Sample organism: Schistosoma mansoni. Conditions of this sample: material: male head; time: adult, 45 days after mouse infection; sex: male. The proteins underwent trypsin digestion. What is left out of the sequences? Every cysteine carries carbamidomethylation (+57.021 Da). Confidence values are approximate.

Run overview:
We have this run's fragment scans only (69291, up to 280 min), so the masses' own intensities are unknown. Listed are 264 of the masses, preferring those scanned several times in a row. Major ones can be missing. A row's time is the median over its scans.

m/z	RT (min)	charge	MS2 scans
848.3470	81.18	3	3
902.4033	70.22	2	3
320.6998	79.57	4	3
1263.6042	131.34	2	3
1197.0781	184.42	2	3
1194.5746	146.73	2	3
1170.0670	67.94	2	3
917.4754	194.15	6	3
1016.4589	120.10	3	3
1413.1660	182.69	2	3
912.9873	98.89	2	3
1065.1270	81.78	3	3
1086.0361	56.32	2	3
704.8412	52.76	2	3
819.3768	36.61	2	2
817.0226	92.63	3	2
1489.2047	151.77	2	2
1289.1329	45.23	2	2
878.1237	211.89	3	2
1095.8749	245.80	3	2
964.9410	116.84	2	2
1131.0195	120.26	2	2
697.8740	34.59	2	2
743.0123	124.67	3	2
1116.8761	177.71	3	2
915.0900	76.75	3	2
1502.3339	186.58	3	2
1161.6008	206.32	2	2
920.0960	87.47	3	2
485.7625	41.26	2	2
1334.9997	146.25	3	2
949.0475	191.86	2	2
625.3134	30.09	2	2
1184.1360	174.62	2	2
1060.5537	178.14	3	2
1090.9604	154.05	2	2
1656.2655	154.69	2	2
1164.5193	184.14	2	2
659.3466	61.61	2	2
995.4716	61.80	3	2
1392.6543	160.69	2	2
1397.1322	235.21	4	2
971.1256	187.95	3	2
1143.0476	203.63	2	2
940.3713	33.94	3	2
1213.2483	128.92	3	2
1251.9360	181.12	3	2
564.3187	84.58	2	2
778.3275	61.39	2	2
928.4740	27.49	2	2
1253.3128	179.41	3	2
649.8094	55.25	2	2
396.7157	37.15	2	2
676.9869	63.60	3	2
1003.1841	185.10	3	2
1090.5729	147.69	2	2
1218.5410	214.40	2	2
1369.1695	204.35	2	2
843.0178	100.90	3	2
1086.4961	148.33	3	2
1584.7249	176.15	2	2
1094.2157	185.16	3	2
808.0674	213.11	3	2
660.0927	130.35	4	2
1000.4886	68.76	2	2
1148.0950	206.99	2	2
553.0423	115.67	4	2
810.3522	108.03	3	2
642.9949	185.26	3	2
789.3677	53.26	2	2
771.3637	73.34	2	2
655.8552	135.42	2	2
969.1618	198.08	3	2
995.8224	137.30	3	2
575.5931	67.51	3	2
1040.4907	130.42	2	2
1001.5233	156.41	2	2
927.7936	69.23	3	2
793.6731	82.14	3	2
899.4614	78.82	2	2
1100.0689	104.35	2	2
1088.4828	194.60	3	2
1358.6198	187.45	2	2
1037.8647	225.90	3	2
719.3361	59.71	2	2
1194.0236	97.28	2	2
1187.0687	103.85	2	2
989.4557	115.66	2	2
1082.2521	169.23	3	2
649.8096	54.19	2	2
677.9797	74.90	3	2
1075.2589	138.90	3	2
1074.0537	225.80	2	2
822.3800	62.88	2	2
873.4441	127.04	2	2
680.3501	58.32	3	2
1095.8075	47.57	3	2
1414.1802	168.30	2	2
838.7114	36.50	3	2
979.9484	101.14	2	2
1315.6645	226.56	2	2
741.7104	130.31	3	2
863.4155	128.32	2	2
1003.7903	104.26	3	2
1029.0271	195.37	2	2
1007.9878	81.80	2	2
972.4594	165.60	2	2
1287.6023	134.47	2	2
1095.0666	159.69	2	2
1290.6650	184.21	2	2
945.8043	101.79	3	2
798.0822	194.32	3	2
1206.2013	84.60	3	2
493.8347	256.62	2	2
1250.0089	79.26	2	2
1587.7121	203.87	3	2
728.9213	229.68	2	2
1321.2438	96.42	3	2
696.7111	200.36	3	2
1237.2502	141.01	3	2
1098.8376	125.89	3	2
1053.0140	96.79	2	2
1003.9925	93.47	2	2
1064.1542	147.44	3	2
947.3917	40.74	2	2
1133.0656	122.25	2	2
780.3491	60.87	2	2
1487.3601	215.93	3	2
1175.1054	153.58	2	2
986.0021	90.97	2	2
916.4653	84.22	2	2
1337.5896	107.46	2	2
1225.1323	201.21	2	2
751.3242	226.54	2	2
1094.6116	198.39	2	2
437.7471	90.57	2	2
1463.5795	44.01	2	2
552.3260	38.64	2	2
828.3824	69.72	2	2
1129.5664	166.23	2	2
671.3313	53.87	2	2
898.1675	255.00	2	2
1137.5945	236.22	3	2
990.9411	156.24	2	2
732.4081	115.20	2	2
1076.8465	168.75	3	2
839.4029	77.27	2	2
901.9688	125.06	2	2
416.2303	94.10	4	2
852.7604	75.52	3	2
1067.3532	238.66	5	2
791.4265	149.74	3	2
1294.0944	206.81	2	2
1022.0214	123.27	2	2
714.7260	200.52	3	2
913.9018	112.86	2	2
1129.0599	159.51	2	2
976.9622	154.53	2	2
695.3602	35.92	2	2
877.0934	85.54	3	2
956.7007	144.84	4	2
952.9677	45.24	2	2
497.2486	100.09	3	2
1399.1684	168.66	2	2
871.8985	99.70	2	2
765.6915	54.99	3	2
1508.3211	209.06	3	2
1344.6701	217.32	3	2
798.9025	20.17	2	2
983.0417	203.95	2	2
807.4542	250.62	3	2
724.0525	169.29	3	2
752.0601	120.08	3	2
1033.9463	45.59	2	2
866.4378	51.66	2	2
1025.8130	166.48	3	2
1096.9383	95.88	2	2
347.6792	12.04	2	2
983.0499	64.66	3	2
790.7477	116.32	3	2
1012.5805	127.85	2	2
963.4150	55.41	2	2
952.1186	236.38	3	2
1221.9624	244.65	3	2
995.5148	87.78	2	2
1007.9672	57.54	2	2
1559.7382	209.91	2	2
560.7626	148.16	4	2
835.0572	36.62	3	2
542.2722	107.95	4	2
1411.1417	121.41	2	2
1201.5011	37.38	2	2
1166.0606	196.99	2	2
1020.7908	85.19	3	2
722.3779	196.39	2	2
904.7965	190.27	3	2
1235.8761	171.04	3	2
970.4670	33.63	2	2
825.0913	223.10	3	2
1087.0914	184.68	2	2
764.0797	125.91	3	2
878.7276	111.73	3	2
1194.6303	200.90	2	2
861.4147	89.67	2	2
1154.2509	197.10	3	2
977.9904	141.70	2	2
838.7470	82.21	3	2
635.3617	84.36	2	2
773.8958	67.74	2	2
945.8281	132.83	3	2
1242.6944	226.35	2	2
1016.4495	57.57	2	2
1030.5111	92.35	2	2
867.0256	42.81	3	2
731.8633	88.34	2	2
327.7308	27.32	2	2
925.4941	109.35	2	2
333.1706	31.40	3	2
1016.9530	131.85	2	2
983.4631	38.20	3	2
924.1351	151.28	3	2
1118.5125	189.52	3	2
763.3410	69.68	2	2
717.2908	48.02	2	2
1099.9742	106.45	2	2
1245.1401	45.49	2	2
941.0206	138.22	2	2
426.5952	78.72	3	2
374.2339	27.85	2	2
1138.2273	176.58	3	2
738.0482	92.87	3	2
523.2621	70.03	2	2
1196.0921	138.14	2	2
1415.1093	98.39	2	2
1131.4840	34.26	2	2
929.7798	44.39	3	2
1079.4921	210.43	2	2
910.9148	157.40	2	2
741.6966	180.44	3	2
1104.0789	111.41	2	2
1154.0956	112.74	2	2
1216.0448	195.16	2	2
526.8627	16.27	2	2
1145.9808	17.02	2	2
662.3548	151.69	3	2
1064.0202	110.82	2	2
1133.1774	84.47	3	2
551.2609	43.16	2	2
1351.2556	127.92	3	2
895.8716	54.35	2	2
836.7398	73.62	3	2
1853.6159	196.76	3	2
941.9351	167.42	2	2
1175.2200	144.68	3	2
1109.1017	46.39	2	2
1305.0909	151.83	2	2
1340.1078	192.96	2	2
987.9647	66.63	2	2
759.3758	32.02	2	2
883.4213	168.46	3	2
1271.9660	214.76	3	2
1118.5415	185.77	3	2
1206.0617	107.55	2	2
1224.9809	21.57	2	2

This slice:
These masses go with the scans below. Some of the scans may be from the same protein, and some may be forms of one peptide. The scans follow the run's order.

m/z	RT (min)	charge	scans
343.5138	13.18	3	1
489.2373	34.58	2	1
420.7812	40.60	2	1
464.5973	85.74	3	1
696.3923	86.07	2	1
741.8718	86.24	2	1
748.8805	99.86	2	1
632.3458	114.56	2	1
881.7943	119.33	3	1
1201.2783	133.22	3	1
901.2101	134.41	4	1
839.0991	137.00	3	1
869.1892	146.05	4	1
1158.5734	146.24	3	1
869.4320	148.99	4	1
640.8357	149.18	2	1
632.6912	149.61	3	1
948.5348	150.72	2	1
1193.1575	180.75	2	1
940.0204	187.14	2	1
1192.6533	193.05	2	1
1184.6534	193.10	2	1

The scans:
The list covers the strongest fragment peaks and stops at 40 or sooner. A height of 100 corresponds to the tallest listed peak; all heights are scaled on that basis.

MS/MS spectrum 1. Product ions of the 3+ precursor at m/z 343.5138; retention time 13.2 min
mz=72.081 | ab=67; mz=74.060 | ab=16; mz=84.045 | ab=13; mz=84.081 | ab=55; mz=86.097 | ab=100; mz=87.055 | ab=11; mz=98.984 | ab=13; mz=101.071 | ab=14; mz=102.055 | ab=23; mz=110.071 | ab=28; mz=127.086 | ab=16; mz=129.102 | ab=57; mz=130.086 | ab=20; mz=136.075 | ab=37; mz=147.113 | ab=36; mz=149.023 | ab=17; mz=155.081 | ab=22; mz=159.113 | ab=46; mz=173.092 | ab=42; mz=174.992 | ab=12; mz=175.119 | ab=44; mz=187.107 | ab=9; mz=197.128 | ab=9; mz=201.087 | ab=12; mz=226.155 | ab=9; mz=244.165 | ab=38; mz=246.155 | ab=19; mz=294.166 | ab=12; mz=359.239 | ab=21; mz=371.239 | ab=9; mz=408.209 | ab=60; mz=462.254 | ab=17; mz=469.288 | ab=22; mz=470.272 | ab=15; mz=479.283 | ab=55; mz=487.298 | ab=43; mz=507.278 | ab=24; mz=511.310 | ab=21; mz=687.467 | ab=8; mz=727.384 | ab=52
Candidates, best first:
1. RHNVYDPK (99%)
Protein: Malate dehydrogenase (G4VBJ0)
Matched peaks: 72.08 imm(V), 408.21 b3, 129.10 y1-H2O, 84.08 imm(K-NH3), 479.28 a4, 244.17 y2, 136.08 imm(Y), 147.11 y1, 110.07 imm(H), 507.28 b4, 130.09 y1-NH3, 74.06 y1^2+, 294.17 b2, 87.06 imm(N), 226.16 y2-H2O

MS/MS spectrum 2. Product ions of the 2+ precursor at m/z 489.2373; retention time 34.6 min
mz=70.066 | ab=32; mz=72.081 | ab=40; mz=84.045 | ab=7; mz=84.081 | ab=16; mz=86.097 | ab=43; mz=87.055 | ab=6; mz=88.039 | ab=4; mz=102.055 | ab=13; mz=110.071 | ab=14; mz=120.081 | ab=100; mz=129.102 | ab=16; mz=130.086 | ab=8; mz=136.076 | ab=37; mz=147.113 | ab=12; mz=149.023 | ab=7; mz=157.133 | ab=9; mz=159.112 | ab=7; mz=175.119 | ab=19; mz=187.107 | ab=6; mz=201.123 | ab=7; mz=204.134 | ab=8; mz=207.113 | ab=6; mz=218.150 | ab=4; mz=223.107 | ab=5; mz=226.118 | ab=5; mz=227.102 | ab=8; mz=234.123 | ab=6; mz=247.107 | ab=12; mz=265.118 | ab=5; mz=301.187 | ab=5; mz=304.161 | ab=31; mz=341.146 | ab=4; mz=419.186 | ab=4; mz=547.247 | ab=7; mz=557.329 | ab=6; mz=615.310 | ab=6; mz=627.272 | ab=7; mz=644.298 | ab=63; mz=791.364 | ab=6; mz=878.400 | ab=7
Candidates, best first:
1. VSFPQDER (99%)
Protein: Malate dehydrogenase (G4VBJ0)
Matched peaks: 120.08 imm(F), 644.30 y5, 72.08 imm(V), 70.07 imm(P), 304.16 y2, 175.12 y1, 102.06 imm(E), 627.27 y5-NH3, 84.05 imm(E-H2O), 159.11 a2, 878.40 y7, 547.25 y4, 187.11 b2, 791.36 y6, 226.12 int. PQ, 265.12 y4-H2O^2+, 88.04 imm(D), 341.15 int. PQD, 419.19 y3

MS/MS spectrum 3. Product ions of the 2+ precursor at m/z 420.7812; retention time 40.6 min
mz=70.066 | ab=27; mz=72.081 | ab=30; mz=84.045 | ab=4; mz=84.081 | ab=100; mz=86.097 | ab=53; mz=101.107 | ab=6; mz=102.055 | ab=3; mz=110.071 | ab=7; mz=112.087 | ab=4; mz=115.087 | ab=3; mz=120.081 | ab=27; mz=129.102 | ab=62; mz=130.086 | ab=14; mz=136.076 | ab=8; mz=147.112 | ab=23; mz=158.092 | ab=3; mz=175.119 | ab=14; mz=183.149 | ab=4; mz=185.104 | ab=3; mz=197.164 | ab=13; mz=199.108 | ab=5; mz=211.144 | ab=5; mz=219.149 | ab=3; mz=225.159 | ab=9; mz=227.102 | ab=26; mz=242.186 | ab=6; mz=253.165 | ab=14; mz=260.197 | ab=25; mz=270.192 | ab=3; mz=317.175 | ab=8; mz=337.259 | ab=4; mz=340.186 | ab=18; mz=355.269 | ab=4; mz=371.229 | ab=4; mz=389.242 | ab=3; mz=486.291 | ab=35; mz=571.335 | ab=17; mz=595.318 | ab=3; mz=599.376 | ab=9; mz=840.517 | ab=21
Candidates, best first:
1. KLIPELK (99%)
Protein: Malate dehydrogenase (G4VBJ0)
Matched peaks: 84.08 imm(K-NH3), 129.10 y1-H2O, 86.10 imm(L/I), 486.29 y4, 70.07 imm(P), 260.20 y2, 147.11 y1, 340.19 int. IPE, 130.09 y1-NH3, 225.16 b2-NH3, 599.38 y5, 101.11 a1, 242.19 b2, 84.05 imm(E-H2O), 337.26 b3-H2O, 355.27 b3, 371.23 y3-H2O, 102.06 imm(E), 389.24 y3

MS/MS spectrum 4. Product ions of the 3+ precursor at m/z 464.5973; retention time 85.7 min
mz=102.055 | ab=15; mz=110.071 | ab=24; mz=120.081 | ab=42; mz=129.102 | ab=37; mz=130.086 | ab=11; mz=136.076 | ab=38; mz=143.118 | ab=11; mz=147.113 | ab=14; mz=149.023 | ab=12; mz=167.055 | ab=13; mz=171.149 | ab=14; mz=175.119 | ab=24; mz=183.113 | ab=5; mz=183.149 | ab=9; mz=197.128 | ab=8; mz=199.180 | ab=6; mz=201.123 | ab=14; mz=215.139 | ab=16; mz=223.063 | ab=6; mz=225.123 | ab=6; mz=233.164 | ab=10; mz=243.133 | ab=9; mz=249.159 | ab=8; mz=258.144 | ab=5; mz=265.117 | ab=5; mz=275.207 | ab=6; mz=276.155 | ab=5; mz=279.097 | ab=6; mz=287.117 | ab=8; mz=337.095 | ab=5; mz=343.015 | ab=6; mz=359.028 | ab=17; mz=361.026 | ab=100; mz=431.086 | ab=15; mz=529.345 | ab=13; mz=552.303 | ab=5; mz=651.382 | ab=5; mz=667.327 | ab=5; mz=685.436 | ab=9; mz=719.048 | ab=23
Candidates, best first:
1. LNEYEIELLKK (60%)
2. anything else (40%)
Protein: Malate dehydrogenase (G4VBJ0), if the peptide is right
Matched peaks: 136.08 imm(Y), 129.10 y1-H2O, 102.06 imm(E), 147.11 y1, 130.09 y1-NH3, 275.21 y2

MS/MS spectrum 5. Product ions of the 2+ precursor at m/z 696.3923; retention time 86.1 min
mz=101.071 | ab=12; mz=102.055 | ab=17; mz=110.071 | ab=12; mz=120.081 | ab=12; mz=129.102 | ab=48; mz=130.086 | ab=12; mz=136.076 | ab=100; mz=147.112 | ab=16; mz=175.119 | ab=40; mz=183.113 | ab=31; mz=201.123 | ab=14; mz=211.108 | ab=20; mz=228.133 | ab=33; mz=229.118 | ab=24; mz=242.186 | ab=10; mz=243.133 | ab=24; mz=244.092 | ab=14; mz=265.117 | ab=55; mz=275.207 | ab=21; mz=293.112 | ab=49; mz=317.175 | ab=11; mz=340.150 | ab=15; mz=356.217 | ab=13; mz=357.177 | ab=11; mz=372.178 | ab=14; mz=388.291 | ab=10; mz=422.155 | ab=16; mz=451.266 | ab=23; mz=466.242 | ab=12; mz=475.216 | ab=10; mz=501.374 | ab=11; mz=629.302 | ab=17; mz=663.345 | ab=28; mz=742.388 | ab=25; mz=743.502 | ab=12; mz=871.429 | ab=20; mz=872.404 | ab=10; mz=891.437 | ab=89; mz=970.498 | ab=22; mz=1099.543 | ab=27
Candidates, best first:
1. LNEYEIELLKK (99%)
Protein: Malate dehydrogenase (G4VBJ0)
Matched peaks: 136.08 imm(Y), 129.10 y1-H2O, 228.13 b2, 275.21 y2, 211.11 b2-NH3, 102.06 imm(E), 147.11 y1, 422.16 int. EYE, 340.15 b3-NH3, 372.18 int. EIE, 356.22 int. IEL, 130.09 y1-NH3, 743.50 y6, 357.18 b3, 501.37 y4, 388.29 y3

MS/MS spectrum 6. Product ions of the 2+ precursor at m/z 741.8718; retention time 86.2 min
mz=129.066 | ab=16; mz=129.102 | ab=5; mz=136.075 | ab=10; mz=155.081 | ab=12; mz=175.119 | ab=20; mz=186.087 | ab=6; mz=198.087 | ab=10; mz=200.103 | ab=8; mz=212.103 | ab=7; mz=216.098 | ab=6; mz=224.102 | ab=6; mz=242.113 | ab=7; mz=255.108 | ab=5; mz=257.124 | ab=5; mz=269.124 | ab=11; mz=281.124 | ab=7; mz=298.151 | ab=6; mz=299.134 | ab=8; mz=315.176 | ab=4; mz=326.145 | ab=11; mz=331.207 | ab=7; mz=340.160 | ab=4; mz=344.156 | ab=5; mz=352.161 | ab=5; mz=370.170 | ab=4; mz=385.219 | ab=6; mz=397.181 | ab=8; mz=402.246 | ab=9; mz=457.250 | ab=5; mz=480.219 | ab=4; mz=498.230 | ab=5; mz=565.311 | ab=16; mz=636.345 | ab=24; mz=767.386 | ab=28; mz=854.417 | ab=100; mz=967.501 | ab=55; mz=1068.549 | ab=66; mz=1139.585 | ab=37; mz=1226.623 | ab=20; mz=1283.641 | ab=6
Candidates, best first:
1. AGAGSATLSMAYAGVR (99%)
Protein: Malate dehydrogenase (G4VBJ0)
Matched peaks: 854.42 y8, 1068.55 y10, 967.50 y9, 1139.59 y11, 767.39 y7, 636.35 y6, 1226.62 y12, 175.12 y1, 129.07 b2, 565.31 y5, 326.15 b5-H2O, 136.08 imm(Y), 198.09 int. AGS-H2O, 402.25 y4, 200.10 b3, 397.18 b6-H2O, 331.21 y3, 385.22 y4-NH3, 1283.64 y13, 186.09 int. GAG, 216.10 int. AGS, 498.23 b7-H2O, 344.16 b5, 257.12 b4

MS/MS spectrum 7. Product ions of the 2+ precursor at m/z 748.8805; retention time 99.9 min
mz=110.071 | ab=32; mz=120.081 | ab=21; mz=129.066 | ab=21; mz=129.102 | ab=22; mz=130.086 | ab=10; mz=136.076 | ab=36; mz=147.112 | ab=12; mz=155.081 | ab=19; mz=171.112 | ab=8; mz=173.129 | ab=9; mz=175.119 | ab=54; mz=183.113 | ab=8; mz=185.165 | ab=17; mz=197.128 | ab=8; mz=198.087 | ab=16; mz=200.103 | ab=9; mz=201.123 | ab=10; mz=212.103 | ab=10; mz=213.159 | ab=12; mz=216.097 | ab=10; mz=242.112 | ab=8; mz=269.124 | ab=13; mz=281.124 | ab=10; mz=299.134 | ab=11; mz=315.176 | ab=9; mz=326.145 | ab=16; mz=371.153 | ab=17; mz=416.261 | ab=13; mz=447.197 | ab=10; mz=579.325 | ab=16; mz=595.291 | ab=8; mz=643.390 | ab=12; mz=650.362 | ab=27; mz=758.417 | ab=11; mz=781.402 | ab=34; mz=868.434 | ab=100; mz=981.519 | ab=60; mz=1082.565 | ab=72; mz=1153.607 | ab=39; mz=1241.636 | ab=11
Candidates, best first:
1. AGAGSATLSMAYAGVR[Methyl] (30%)
2. anything else (70%)
Protein: Malate dehydrogenase (G4VBJ0), if the peptide is right
Matched peaks: 868.43 y8, 1082.57 y10, 981.52 y9, 1153.61 y11, 136.08 imm(Y), 781.40 y7, 650.36 y6, 129.07 b2, 579.33 y5, 326.15 b5-H2O, 198.09 int. AGS-H2O, 416.26 y4, 201.12 int. LS, 216.10 int. AGS, 200.10 b3, 173.13 int. LS-CO, 183.11 int. LS-H2O

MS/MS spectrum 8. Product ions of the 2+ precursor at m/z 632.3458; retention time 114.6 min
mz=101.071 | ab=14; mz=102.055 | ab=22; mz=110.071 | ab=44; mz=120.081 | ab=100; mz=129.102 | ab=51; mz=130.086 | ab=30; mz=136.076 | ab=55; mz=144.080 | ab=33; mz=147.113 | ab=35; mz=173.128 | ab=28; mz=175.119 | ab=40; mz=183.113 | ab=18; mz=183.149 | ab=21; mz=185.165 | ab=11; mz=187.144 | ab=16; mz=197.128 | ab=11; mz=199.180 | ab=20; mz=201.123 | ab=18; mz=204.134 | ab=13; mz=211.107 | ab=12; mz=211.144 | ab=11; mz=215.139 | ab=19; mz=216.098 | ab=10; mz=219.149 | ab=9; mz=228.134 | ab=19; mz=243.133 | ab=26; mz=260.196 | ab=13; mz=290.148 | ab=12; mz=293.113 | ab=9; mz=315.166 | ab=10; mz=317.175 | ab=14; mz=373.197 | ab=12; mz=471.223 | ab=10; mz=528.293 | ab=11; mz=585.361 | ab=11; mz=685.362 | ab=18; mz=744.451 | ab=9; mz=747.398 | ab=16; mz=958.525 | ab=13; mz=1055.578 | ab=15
Relative to scan 5, this peptide measures about 128.09 Da lighter. Recurring here: that scan's b2 and y1. Moved by the same mass: scan 5's y3 to 260.20 (y2 here).
Candidates, best first:
1. LNEYEIELLK (90%)
Protein: Malate dehydrogenase (G4VBJ0)
Matched peaks: 136.08 imm(Y), 129.10 y1-H2O, 147.11 y1, 130.09 y1-NH3, 102.06 imm(E), 228.13 b2, 260.20 y2, 211.11 b2-NH3, 744.45 y6

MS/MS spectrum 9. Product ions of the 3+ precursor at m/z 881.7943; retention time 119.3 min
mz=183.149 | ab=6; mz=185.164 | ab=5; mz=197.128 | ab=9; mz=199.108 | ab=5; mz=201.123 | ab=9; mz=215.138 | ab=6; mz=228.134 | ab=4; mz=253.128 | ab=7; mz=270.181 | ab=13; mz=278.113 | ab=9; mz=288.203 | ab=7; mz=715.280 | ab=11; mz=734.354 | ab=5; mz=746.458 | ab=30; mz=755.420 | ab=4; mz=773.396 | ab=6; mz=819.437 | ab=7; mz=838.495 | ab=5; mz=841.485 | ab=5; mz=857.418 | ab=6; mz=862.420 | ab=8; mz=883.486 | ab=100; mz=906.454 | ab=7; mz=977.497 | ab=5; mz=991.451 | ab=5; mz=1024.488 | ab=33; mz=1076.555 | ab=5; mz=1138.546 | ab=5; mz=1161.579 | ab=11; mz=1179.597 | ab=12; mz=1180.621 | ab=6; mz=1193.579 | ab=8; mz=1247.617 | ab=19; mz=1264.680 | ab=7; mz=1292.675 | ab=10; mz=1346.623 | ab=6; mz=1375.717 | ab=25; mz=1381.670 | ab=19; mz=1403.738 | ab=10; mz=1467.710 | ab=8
Candidates, best first:
1. KVSCPVIGGHSGITILPVISQCSPH (60%)
2. anything else (40%)
Protein: Malate dehydrogenase (G4VBJ0), if the peptide is right
Matched peaks: 1024.49 y9, 1375.72 b14-H2O, 270.18 int. VIG, 1179.60 b12, 715.28 y6, 1161.58 b12-H2O, 1292.68 b13, 253.13 y2, 1264.68 a13, 1076.56 y21-NH3^2+, 228.13 int. IGG

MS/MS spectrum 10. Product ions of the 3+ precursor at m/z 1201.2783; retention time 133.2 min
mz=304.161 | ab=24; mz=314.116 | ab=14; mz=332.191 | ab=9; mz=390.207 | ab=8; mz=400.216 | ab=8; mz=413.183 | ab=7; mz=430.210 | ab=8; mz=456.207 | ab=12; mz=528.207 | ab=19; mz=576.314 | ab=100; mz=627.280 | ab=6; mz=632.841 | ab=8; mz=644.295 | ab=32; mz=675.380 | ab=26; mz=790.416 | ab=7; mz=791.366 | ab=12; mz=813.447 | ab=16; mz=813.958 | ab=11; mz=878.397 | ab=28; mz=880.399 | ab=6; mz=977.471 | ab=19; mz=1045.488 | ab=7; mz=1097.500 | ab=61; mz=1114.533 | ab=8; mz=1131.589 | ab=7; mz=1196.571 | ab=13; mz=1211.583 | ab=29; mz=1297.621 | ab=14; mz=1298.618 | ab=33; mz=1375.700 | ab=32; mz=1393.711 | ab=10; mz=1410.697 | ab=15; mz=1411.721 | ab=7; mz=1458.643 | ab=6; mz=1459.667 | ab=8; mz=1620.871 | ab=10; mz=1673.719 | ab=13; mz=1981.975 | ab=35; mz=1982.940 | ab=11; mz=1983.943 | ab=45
Against scan 2, this peptide measures about 2624.35 Da heavier. The peaks in common include scan 2's y2, y5, y6 and y7.
Candidates, best first:
1. KVSCPVIGGHSGITILPVISQCSPHVSFPQDER (90%)
Protein: Malate dehydrogenase (G4VBJ0)
Matched peaks: 1097.50 y9-NH3, 1298.62 y11, 644.30 y5, 1375.70 b14-H2O, 1211.58 y10, 878.40 y7, 304.16 y2, 977.47 y8, 1673.72 y14, 791.37 y6, 1982.94 y17, 1393.71 b14, 1114.53 y9, 627.28 y5-NH3, 1458.64 y12

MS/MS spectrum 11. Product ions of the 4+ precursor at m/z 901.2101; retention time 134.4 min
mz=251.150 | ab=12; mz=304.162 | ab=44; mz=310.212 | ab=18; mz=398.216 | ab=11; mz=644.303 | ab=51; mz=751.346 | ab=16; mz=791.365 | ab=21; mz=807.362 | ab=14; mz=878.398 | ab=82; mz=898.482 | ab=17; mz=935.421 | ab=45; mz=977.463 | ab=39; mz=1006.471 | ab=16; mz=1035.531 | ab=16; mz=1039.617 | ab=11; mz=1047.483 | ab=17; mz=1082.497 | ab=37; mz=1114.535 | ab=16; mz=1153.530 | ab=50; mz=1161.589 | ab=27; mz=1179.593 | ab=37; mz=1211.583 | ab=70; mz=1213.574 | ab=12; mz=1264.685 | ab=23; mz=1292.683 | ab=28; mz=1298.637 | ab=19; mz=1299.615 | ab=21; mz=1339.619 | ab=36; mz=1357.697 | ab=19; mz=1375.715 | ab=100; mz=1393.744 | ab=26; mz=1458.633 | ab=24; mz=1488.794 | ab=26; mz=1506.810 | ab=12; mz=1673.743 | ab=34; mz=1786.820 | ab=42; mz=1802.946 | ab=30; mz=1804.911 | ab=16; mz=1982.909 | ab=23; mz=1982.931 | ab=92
Same neutral mass as scan 10, at another charge. Recurring here: that scan's y7, y8, y9, y10, y11, y12, y14 and y17.
Candidates, best first:
1. KVSCPVIGGHSGITILPVISQCSPHVSFPQDER (99%)
Protein: Malate dehydrogenase (G4VBJ0)
Matched peaks: 1375.72 b14-H2O, 1982.93 y17, 878.40 y7, 1211.58 y10, 644.30 y5, 304.16 y2, 1786.82 y15, 977.46 y8, 1179.59 b12, 1673.74 y14, 1292.68 b13, 1161.59 b12-H2O, 1393.74 b14, 1488.79 b15-H2O, 1458.63 y12, 1264.69 a13, 791.37 y6, 1298.64 y11, 310.21 int. PVI, 898.48 b9, 1035.53 b10, 1114.54 y9, 1506.81 b15

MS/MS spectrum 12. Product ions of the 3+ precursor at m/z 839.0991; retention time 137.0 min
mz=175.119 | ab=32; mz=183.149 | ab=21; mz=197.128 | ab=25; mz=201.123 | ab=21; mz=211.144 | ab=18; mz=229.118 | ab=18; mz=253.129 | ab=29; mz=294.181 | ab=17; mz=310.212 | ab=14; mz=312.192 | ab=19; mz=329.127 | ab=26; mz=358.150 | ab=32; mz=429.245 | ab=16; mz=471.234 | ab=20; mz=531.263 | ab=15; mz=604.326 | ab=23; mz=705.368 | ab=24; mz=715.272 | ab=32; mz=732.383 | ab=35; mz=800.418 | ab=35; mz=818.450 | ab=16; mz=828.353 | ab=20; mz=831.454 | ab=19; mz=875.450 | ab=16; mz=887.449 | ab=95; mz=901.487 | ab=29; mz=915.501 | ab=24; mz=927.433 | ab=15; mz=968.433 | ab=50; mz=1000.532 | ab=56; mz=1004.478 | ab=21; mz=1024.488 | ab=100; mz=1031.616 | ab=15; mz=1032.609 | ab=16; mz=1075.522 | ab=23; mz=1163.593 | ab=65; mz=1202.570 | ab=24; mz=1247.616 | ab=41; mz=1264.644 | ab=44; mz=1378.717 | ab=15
Candidates, best first:
1. VSCPVIGGHSGITILPVISQCSPH (90%)
Protein: Malate dehydrogenase (G4VBJ0)
Matched peaks: 1024.49 y9, 1247.62 b13-H2O, 358.15 y6^2+, 715.27 y6, 253.13 y2, 329.13 b3-H2O, 828.35 y7, 1378.72 b14, 927.43 y8, 310.21 int. PVI

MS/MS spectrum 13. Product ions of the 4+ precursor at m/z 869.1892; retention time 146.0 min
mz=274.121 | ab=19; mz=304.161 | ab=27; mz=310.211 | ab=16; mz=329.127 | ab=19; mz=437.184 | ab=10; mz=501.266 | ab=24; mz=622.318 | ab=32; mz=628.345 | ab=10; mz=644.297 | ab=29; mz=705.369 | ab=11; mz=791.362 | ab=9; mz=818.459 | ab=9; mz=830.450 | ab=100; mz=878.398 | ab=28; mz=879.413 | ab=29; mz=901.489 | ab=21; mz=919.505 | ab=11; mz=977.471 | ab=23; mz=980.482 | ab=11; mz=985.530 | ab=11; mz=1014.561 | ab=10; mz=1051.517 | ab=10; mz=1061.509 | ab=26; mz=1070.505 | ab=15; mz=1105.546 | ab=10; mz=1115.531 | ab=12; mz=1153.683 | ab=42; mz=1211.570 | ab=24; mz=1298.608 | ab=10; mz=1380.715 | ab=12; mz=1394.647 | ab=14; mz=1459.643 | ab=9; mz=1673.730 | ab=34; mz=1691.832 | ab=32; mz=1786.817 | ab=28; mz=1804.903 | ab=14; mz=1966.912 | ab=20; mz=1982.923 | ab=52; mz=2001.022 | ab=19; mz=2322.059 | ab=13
Compared with scan 11, this peptide measures about 128.08 Da lighter. The peaks in common include scan 11's y5, y6, y7, y8, y10, y14, y15 and y17.
Candidates, best first:
1. VSCPVIGGHSGITILPVISQCSPHVSFPQDER (90%)
Protein: Malate dehydrogenase (G4VBJ0)
Matched peaks: 1982.92 y17, 1673.73 y14, 644.30 y5, 1786.82 y15, 878.40 y7, 304.16 y2, 1211.57 y10, 977.47 y8, 329.13 b3-H2O, 310.21 int. PVI, 1298.61 y11, 791.36 y6

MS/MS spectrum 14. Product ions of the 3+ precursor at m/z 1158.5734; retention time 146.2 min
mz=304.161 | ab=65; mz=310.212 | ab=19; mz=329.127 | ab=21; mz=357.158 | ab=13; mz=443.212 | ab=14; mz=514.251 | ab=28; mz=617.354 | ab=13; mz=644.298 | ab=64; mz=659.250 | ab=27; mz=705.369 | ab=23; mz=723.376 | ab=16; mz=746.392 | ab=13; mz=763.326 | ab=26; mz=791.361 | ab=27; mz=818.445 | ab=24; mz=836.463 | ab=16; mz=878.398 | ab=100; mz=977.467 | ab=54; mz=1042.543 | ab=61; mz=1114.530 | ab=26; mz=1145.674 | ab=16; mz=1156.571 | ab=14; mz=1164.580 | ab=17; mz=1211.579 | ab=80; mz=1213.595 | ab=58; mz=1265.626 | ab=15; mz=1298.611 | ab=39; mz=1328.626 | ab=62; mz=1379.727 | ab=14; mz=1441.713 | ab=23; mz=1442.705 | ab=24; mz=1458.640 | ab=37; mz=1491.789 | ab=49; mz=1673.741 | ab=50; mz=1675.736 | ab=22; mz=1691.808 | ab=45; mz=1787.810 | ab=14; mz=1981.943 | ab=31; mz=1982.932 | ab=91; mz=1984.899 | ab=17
Same neutral mass as scan 13, in a different charge state and at about the same time. Shared peaks include that scan's y5, y6, y7, y8, y10, y11, y14 and y17.
Candidates, best first:
1. VSCPVIGGHSGITILPVISQCSPHVSFPQDER (90%)
Protein: Malate dehydrogenase (G4VBJ0)
Matched peaks: 878.40 y7, 1982.93 y17, 1211.58 y10, 304.16 y2, 644.30 y5, 977.47 y8, 1673.74 y14, 1491.79 b15, 1298.61 y11, 1458.64 y12, 791.36 y6, 1114.53 y9, 329.13 b3-H2O, 310.21 int. PVI, 1164.58 b12, 1265.63 b13, 357.16 int. CPV

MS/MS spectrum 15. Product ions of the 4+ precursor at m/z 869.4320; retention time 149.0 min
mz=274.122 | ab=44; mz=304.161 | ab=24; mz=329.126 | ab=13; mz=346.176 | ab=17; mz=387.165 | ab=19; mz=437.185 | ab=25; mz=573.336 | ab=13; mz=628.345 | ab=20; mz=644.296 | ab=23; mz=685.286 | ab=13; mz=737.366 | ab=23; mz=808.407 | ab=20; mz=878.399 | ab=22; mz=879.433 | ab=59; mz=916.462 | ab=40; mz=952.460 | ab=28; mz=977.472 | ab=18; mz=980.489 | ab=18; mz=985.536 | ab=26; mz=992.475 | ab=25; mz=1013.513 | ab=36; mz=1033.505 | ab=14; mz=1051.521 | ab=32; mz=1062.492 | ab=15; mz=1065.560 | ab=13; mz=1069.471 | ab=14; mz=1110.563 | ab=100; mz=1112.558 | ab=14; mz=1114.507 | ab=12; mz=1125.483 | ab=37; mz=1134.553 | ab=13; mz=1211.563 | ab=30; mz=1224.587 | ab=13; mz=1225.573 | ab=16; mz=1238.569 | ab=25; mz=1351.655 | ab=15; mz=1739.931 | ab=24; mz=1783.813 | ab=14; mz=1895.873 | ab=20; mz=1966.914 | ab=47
Relative to scan 13, this peptide measures about 0.97 Da heavier. Shared peaks include scan 13's y2, y5, y7, y8 and y10.
Candidates, best first:
1. VSCPVIGGHSGITILPVISQ[Deamidated]CSPHVSFPQDER (65%)
2. VSCPVIGGHSGITILPVISQCSPHVSFPQDER picked at isotope +1 (10%)
3. anything else (25%)
A deamidated peptide is hard to tell from a heavier isotope of the unmodified one.
Protein: Malate dehydrogenase (G4VBJ0), if the peptide is right
Matched peaks for the leading candidate: 1966.91 y17-NH3, 274.12 y4^2+, 1211.56 y10, 992.48 y17^2+, 304.16 y2, 644.30 y5, 737.37 y19^3+, 878.40 y7, 977.47 y8, 1033.51 b11-H2O, 329.13 b3-H2O, 1114.51 y9

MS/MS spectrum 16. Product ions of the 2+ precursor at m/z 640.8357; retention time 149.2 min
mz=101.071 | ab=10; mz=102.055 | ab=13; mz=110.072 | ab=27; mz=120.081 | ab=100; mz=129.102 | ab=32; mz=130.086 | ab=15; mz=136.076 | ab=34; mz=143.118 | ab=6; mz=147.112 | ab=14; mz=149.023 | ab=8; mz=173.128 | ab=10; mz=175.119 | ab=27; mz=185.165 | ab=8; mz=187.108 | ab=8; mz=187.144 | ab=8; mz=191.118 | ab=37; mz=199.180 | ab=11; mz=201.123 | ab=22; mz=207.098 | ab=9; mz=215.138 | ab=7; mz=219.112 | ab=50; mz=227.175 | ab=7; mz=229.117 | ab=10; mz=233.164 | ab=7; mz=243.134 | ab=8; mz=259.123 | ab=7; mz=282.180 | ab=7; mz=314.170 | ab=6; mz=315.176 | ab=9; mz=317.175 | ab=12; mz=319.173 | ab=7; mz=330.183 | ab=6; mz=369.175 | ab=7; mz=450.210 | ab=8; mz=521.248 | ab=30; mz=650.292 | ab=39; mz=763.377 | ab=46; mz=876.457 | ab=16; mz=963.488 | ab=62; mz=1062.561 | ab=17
Candidates, best first:
1. FAVSLLEAMSGR (99%)
Protein: Malate dehydrogenase (G4VBJ0)
Matched peaks: 120.08 imm(F), 963.49 y9, 219.11 b2, 763.38 y7, 650.29 y6, 191.12 a2, 521.25 y5, 175.12 y1, 201.12 int. SL, 1062.56 y10, 876.46 y8, 102.06 imm(E), 199.18 int. LL-CO, 173.13 int. SL-CO, 450.21 y4, 187.11 int. VS, 243.13 int. LE, 227.18 int. LL, 319.17 y3, 215.14 int. LE-CO, 314.17 int. LEA

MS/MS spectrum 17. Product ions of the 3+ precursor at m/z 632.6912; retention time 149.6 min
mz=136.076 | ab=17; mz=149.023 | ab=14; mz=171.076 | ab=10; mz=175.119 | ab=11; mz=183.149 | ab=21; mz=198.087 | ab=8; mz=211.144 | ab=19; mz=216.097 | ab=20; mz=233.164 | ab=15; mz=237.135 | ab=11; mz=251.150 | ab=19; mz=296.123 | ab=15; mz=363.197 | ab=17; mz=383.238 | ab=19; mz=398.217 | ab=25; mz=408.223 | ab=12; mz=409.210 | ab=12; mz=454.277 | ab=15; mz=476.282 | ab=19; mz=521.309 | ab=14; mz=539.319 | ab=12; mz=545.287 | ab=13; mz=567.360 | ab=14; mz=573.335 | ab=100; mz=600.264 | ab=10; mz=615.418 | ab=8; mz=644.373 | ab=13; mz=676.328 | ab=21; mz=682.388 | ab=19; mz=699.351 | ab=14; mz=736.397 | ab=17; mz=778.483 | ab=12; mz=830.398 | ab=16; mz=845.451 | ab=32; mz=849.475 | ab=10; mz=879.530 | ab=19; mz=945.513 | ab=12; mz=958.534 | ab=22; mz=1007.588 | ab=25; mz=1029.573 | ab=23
Candidates, best first:
1. QSPLISQLALYDIAHVK (99%)
Protein: Malate dehydrogenase (G4VBJ0)
Matched peaks: 845.45 y7, 1029.57 y9, 958.53 y8, 216.10 b2, 682.39 y6, 383.24 y3, 736.40 b7-H2O, 136.08 imm(Y), 296.12 b3-NH3, 454.28 y4, 521.31 b5-H2O, 567.36 y5, 409.21 b4-NH3, 539.32 b5, 408.22 b4-H2O, 849.48 b8-H2O, 198.09 b2-H2O

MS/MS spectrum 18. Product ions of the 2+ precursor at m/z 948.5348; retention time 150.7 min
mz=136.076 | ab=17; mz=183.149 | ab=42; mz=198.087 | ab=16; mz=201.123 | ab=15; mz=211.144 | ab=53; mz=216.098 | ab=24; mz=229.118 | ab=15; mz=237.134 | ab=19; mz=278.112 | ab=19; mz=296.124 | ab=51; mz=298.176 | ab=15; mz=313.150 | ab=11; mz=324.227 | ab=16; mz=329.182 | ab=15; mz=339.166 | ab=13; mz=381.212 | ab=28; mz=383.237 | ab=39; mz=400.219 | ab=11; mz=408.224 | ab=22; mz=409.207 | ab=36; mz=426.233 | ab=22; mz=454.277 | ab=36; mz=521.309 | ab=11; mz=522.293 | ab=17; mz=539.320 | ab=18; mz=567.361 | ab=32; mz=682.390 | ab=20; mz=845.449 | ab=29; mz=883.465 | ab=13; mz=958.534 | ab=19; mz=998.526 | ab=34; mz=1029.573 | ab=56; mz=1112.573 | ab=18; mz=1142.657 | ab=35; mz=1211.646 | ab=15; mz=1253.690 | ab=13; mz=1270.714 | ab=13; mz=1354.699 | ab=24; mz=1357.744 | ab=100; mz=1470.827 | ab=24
The same neutral mass as scan 17, at another charge. Recurring here: scan 17's b5, y3, y4, y5, y6, y7, y8 and y9.
Candidates, best first:
1. QSPLISQLALYDIAHVK (99%)
Protein: Malate dehydrogenase (G4VBJ0)
Matched peaks: 1357.74 y12, 1029.57 y9, 211.14 int. PL, 296.12 b3-NH3, 183.15 int. PL-CO, 383.24 y3, 454.28 y4, 409.21 b4-NH3, 1142.66 y10, 567.36 y5, 845.45 y7, 216.10 b2, 1470.83 y13, 426.23 b4, 408.22 b4-H2O, 682.39 y6, 958.53 y8, 237.13 int. HV, 539.32 b5, 136.08 imm(Y), 522.29 b5-NH3, 324.23 int. PLI, 198.09 b2-H2O, 298.18 int. SPL, 229.12 int. DI, 201.12 int. IS, 329.18 int. ISQ, 1270.71 y11, 1253.69 y11-NH3, 313.15 b3, 400.22 int. SQLA, 521.31 b5-H2O

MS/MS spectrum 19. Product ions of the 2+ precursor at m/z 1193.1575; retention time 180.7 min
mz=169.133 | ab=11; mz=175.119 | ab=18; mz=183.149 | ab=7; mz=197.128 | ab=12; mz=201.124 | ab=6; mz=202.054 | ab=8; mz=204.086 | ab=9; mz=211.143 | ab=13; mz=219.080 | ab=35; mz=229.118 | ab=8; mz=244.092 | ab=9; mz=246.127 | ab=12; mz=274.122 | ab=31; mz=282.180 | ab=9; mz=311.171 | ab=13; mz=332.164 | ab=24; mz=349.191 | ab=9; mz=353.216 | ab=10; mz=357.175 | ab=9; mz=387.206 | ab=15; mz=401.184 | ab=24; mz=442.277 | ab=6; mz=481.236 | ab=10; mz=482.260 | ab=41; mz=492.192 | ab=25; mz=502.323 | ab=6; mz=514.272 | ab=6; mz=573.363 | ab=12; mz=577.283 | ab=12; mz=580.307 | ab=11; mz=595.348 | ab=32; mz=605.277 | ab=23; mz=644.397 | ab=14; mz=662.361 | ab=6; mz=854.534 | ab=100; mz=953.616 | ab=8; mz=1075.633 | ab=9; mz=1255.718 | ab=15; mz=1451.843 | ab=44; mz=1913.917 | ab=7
Candidates, best first:
1. AM[Oxidation]ICIITNPVNSTVPIAAEILK picked at isotope +1 (95%)
Protein: Malate dehydrogenase (G4VBJ0)
Matched peaks: 854.53 y8, 1451.84 y14, 482.26 int. PIAAE, 219.08 b2, 595.35 int. PIAAEI, 274.12 int. IC, 492.19 b4, 332.16 b3, 605.28 b5, 1255.72 y12, 387.21 int. ICI, 644.40 y6, 311.17 int. NPV, 211.14 int. PI, 577.28 a5, 573.36 y5, 246.13 int. IC-CO, 197.13 int. PV, 169.13 int. PV-CO, 353.22 int. PIAA, 282.18 int. PIA, 183.15 int. PI-CO, 502.32 y4, 201.12 int. TV

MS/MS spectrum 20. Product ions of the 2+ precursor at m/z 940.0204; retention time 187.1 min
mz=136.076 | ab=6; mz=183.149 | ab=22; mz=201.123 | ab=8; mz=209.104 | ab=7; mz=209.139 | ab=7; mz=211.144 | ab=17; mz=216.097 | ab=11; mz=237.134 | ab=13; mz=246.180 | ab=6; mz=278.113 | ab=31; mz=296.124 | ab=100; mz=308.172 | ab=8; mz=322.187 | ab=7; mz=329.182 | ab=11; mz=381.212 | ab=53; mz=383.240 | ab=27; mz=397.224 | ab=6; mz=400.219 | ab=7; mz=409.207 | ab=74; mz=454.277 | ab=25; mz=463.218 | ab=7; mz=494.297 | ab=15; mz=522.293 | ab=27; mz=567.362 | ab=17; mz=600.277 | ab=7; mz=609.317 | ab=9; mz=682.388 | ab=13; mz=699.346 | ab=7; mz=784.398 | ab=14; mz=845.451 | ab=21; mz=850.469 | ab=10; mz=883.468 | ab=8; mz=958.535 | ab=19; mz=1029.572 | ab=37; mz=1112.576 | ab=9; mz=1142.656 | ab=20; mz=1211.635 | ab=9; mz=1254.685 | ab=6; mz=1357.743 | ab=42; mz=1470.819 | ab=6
Against scan 17, this peptide measures about 17.03 Da lighter. Recurring here: scan 17's y3, y4, y5, y6, y7, y8 and y9. Moved by the same mass: scan 17's b5 to 522.29.
Candidates, best first:
1. [Gln->pyro-Glu]-QSPLISQLALYDIAHVK (99%)
Protein: Malate dehydrogenase (G4VBJ0)
Matched peaks: 296.12 b3, 409.21 b4, 381.21 a4, 1357.74 y12, 1029.57 y9, 278.11 b3-H2O, 383.24 y3, 522.29 b5, 454.28 y4, 183.15 int. PL-CO, 845.45 y7, 1142.66 y10, 958.54 y8, 567.36 y5, 211.14 int. PL, 494.30 a5, 237.13 int. HV, 682.39 y6, 329.18 int. ISQ, 216.10 int. SQ, 850.47 b8, 308.17 int. AHV, 201.12 int. IS, 463.22 int. ALYD, 400.22 int. SQLA, 322.19 int. IAH, 209.10 int. AH, 209.14 int. HV-CO, 136.08 imm(Y), 246.18 y2, 1470.82 y13

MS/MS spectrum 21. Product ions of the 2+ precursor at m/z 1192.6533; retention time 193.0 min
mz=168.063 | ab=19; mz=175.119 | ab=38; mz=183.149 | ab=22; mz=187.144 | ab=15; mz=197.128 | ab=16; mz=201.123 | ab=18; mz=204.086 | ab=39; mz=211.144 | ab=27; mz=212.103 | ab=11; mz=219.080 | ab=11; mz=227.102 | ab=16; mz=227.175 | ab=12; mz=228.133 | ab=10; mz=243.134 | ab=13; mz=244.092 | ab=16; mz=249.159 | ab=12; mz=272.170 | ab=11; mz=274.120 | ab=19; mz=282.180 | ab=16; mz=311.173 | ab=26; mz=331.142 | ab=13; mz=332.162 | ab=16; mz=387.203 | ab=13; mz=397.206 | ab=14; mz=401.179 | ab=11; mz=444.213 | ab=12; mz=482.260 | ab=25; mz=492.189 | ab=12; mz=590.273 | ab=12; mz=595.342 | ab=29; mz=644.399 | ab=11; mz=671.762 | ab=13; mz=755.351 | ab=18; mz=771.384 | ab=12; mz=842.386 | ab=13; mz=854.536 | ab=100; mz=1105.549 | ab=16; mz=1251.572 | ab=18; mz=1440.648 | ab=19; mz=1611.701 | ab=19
Candidates, best first:
1. AM[Oxidation]ICIITNPVNSTVPIAAEILK (60%)
2. anything else (40%)
Protein: Malate dehydrogenase (G4VBJ0), if the peptide is right
Matched peaks: 854.54 y8, 332.16 b3, 492.19 b4, 219.08 b2, 644.40 y6

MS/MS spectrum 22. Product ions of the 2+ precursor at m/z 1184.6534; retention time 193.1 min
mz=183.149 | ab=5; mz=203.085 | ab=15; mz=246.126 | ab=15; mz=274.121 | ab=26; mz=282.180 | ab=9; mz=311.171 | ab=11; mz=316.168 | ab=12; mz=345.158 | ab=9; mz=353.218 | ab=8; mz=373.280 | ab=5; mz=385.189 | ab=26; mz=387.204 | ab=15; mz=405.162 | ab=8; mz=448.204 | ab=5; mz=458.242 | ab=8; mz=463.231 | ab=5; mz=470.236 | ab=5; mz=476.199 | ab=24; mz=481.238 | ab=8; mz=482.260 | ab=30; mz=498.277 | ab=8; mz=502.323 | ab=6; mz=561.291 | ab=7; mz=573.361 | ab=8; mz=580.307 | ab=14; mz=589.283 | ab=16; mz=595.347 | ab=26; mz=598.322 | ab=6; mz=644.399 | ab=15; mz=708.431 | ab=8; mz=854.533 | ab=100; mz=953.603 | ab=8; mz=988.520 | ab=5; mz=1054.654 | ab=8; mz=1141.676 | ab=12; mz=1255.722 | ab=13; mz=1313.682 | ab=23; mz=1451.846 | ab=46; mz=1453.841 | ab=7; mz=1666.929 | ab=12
Candidates, best first:
1. AMICIITNPVNSTVPIAAEILK (99%)
Protein: Malate dehydrogenase (G4VBJ0)
Matched peaks: 854.53 y8, 1451.85 y14, 482.26 int. PIAAE, 274.12 int. IC, 595.35 int. PIAAEI, 476.20 b4, 589.28 b5, 246.13 int. IC-CO, 644.40 y6, 387.20 int. ICI, 203.09 b2, 1255.72 y12, 316.17 b3, 1666.93 y16, 1141.68 y11, 311.17 int. NPV, 282.18 int. PIA, 953.60 y9, 573.36 y5, 353.22 int. PIAA, 1054.65 y10, 405.16 int. MIC, 561.29 a5, 502.32 y4, 598.32 int. PVNSTV, 448.20 a4, 373.28 y3

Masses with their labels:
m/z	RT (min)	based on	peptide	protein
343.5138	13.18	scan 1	RHNVYDPK	Malate dehydrogenase (G4VBJ0)
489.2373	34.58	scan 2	VSFPQDER	Malate dehydrogenase (G4VBJ0)
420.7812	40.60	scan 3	KLIPELK	Malate dehydrogenase (G4VBJ0)
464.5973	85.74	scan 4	LNEYEIELLKK (uncertain)	Malate dehydrogenase (G4VBJ0), if the peptide is right
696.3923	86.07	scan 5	LNEYEIELLKK	Malate dehydrogenase (G4VBJ0)
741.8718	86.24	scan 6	AGAGSATLSMAYAGVR	Malate dehydrogenase (G4VBJ0)
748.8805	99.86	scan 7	AGAGSATLSMAYAGVR[Methyl] (only a guess)	Malate dehydrogenase (G4VBJ0), if the peptide is right
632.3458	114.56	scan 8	LNEYEIELLK	Malate dehydrogenase (G4VBJ0)
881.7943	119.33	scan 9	KVSCPVIGGHSGITILPVISQCSPH (uncertain)	Malate dehydrogenase (G4VBJ0), if the peptide is right
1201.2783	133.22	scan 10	KVSCPVIGGHSGITILPVISQCSPHVSFPQDER	Malate dehydrogenase (G4VBJ0)
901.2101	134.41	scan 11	KVSCPVIGGHSGITILPVISQCSPHVSFPQDER	Malate dehydrogenase (G4VBJ0)
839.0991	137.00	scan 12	VSCPVIGGHSGITILPVISQCSPH	Malate dehydrogenase (G4VBJ0)
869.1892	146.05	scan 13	VSCPVIGGHSGITILPVISQCSPHVSFPQDER	Malate dehydrogenase (G4VBJ0)
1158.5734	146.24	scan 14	VSCPVIGGHSGITILPVISQCSPHVSFPQDER	Malate dehydrogenase (G4VBJ0)
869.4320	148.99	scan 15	VSCPVIGGHSGITILPVISQ[Deamidated]CSPHVSFPQDER (uncertain)	Malate dehydrogenase (G4VBJ0), if the peptide is right
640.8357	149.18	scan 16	FAVSLLEAMSGR	Malate dehydrogenase (G4VBJ0)
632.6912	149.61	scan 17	QSPLISQLALYDIAHVK	Malate dehydrogenase (G4VBJ0)
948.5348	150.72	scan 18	QSPLISQLALYDIAHVK	Malate dehydrogenase (G4VBJ0)
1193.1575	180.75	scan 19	AM[Oxidation]ICIITNPVNSTVPIAAEILK picked at isotope +1	Malate dehydrogenase (G4VBJ0)
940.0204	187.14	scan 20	[Gln->pyro-Glu]-QSPLISQLALYDIAHVK	Malate dehydrogenase (G4VBJ0)
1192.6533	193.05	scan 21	AM[Oxidation]ICIITNPVNSTVPIAAEILK (uncertain)	Malate dehydrogenase (G4VBJ0), if the peptide is right
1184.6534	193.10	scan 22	AMICIITNPVNSTVPIAAEILK	Malate dehydrogenase (G4VBJ0)

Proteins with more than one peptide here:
- Scans 1, 2, 3, 5, 6, 8, 10, 11, 12, 13, 14, 16, 17, 18, 19, 20 and 22: 12 peptides of Malate dehydrogenase (G4VBJ0). These scans cover residues 47-63, 136-165, 192-224, 243-270 and 309-325 of its 341 residues. Scans 4, 7, 9, 15 and 21 may belong here too.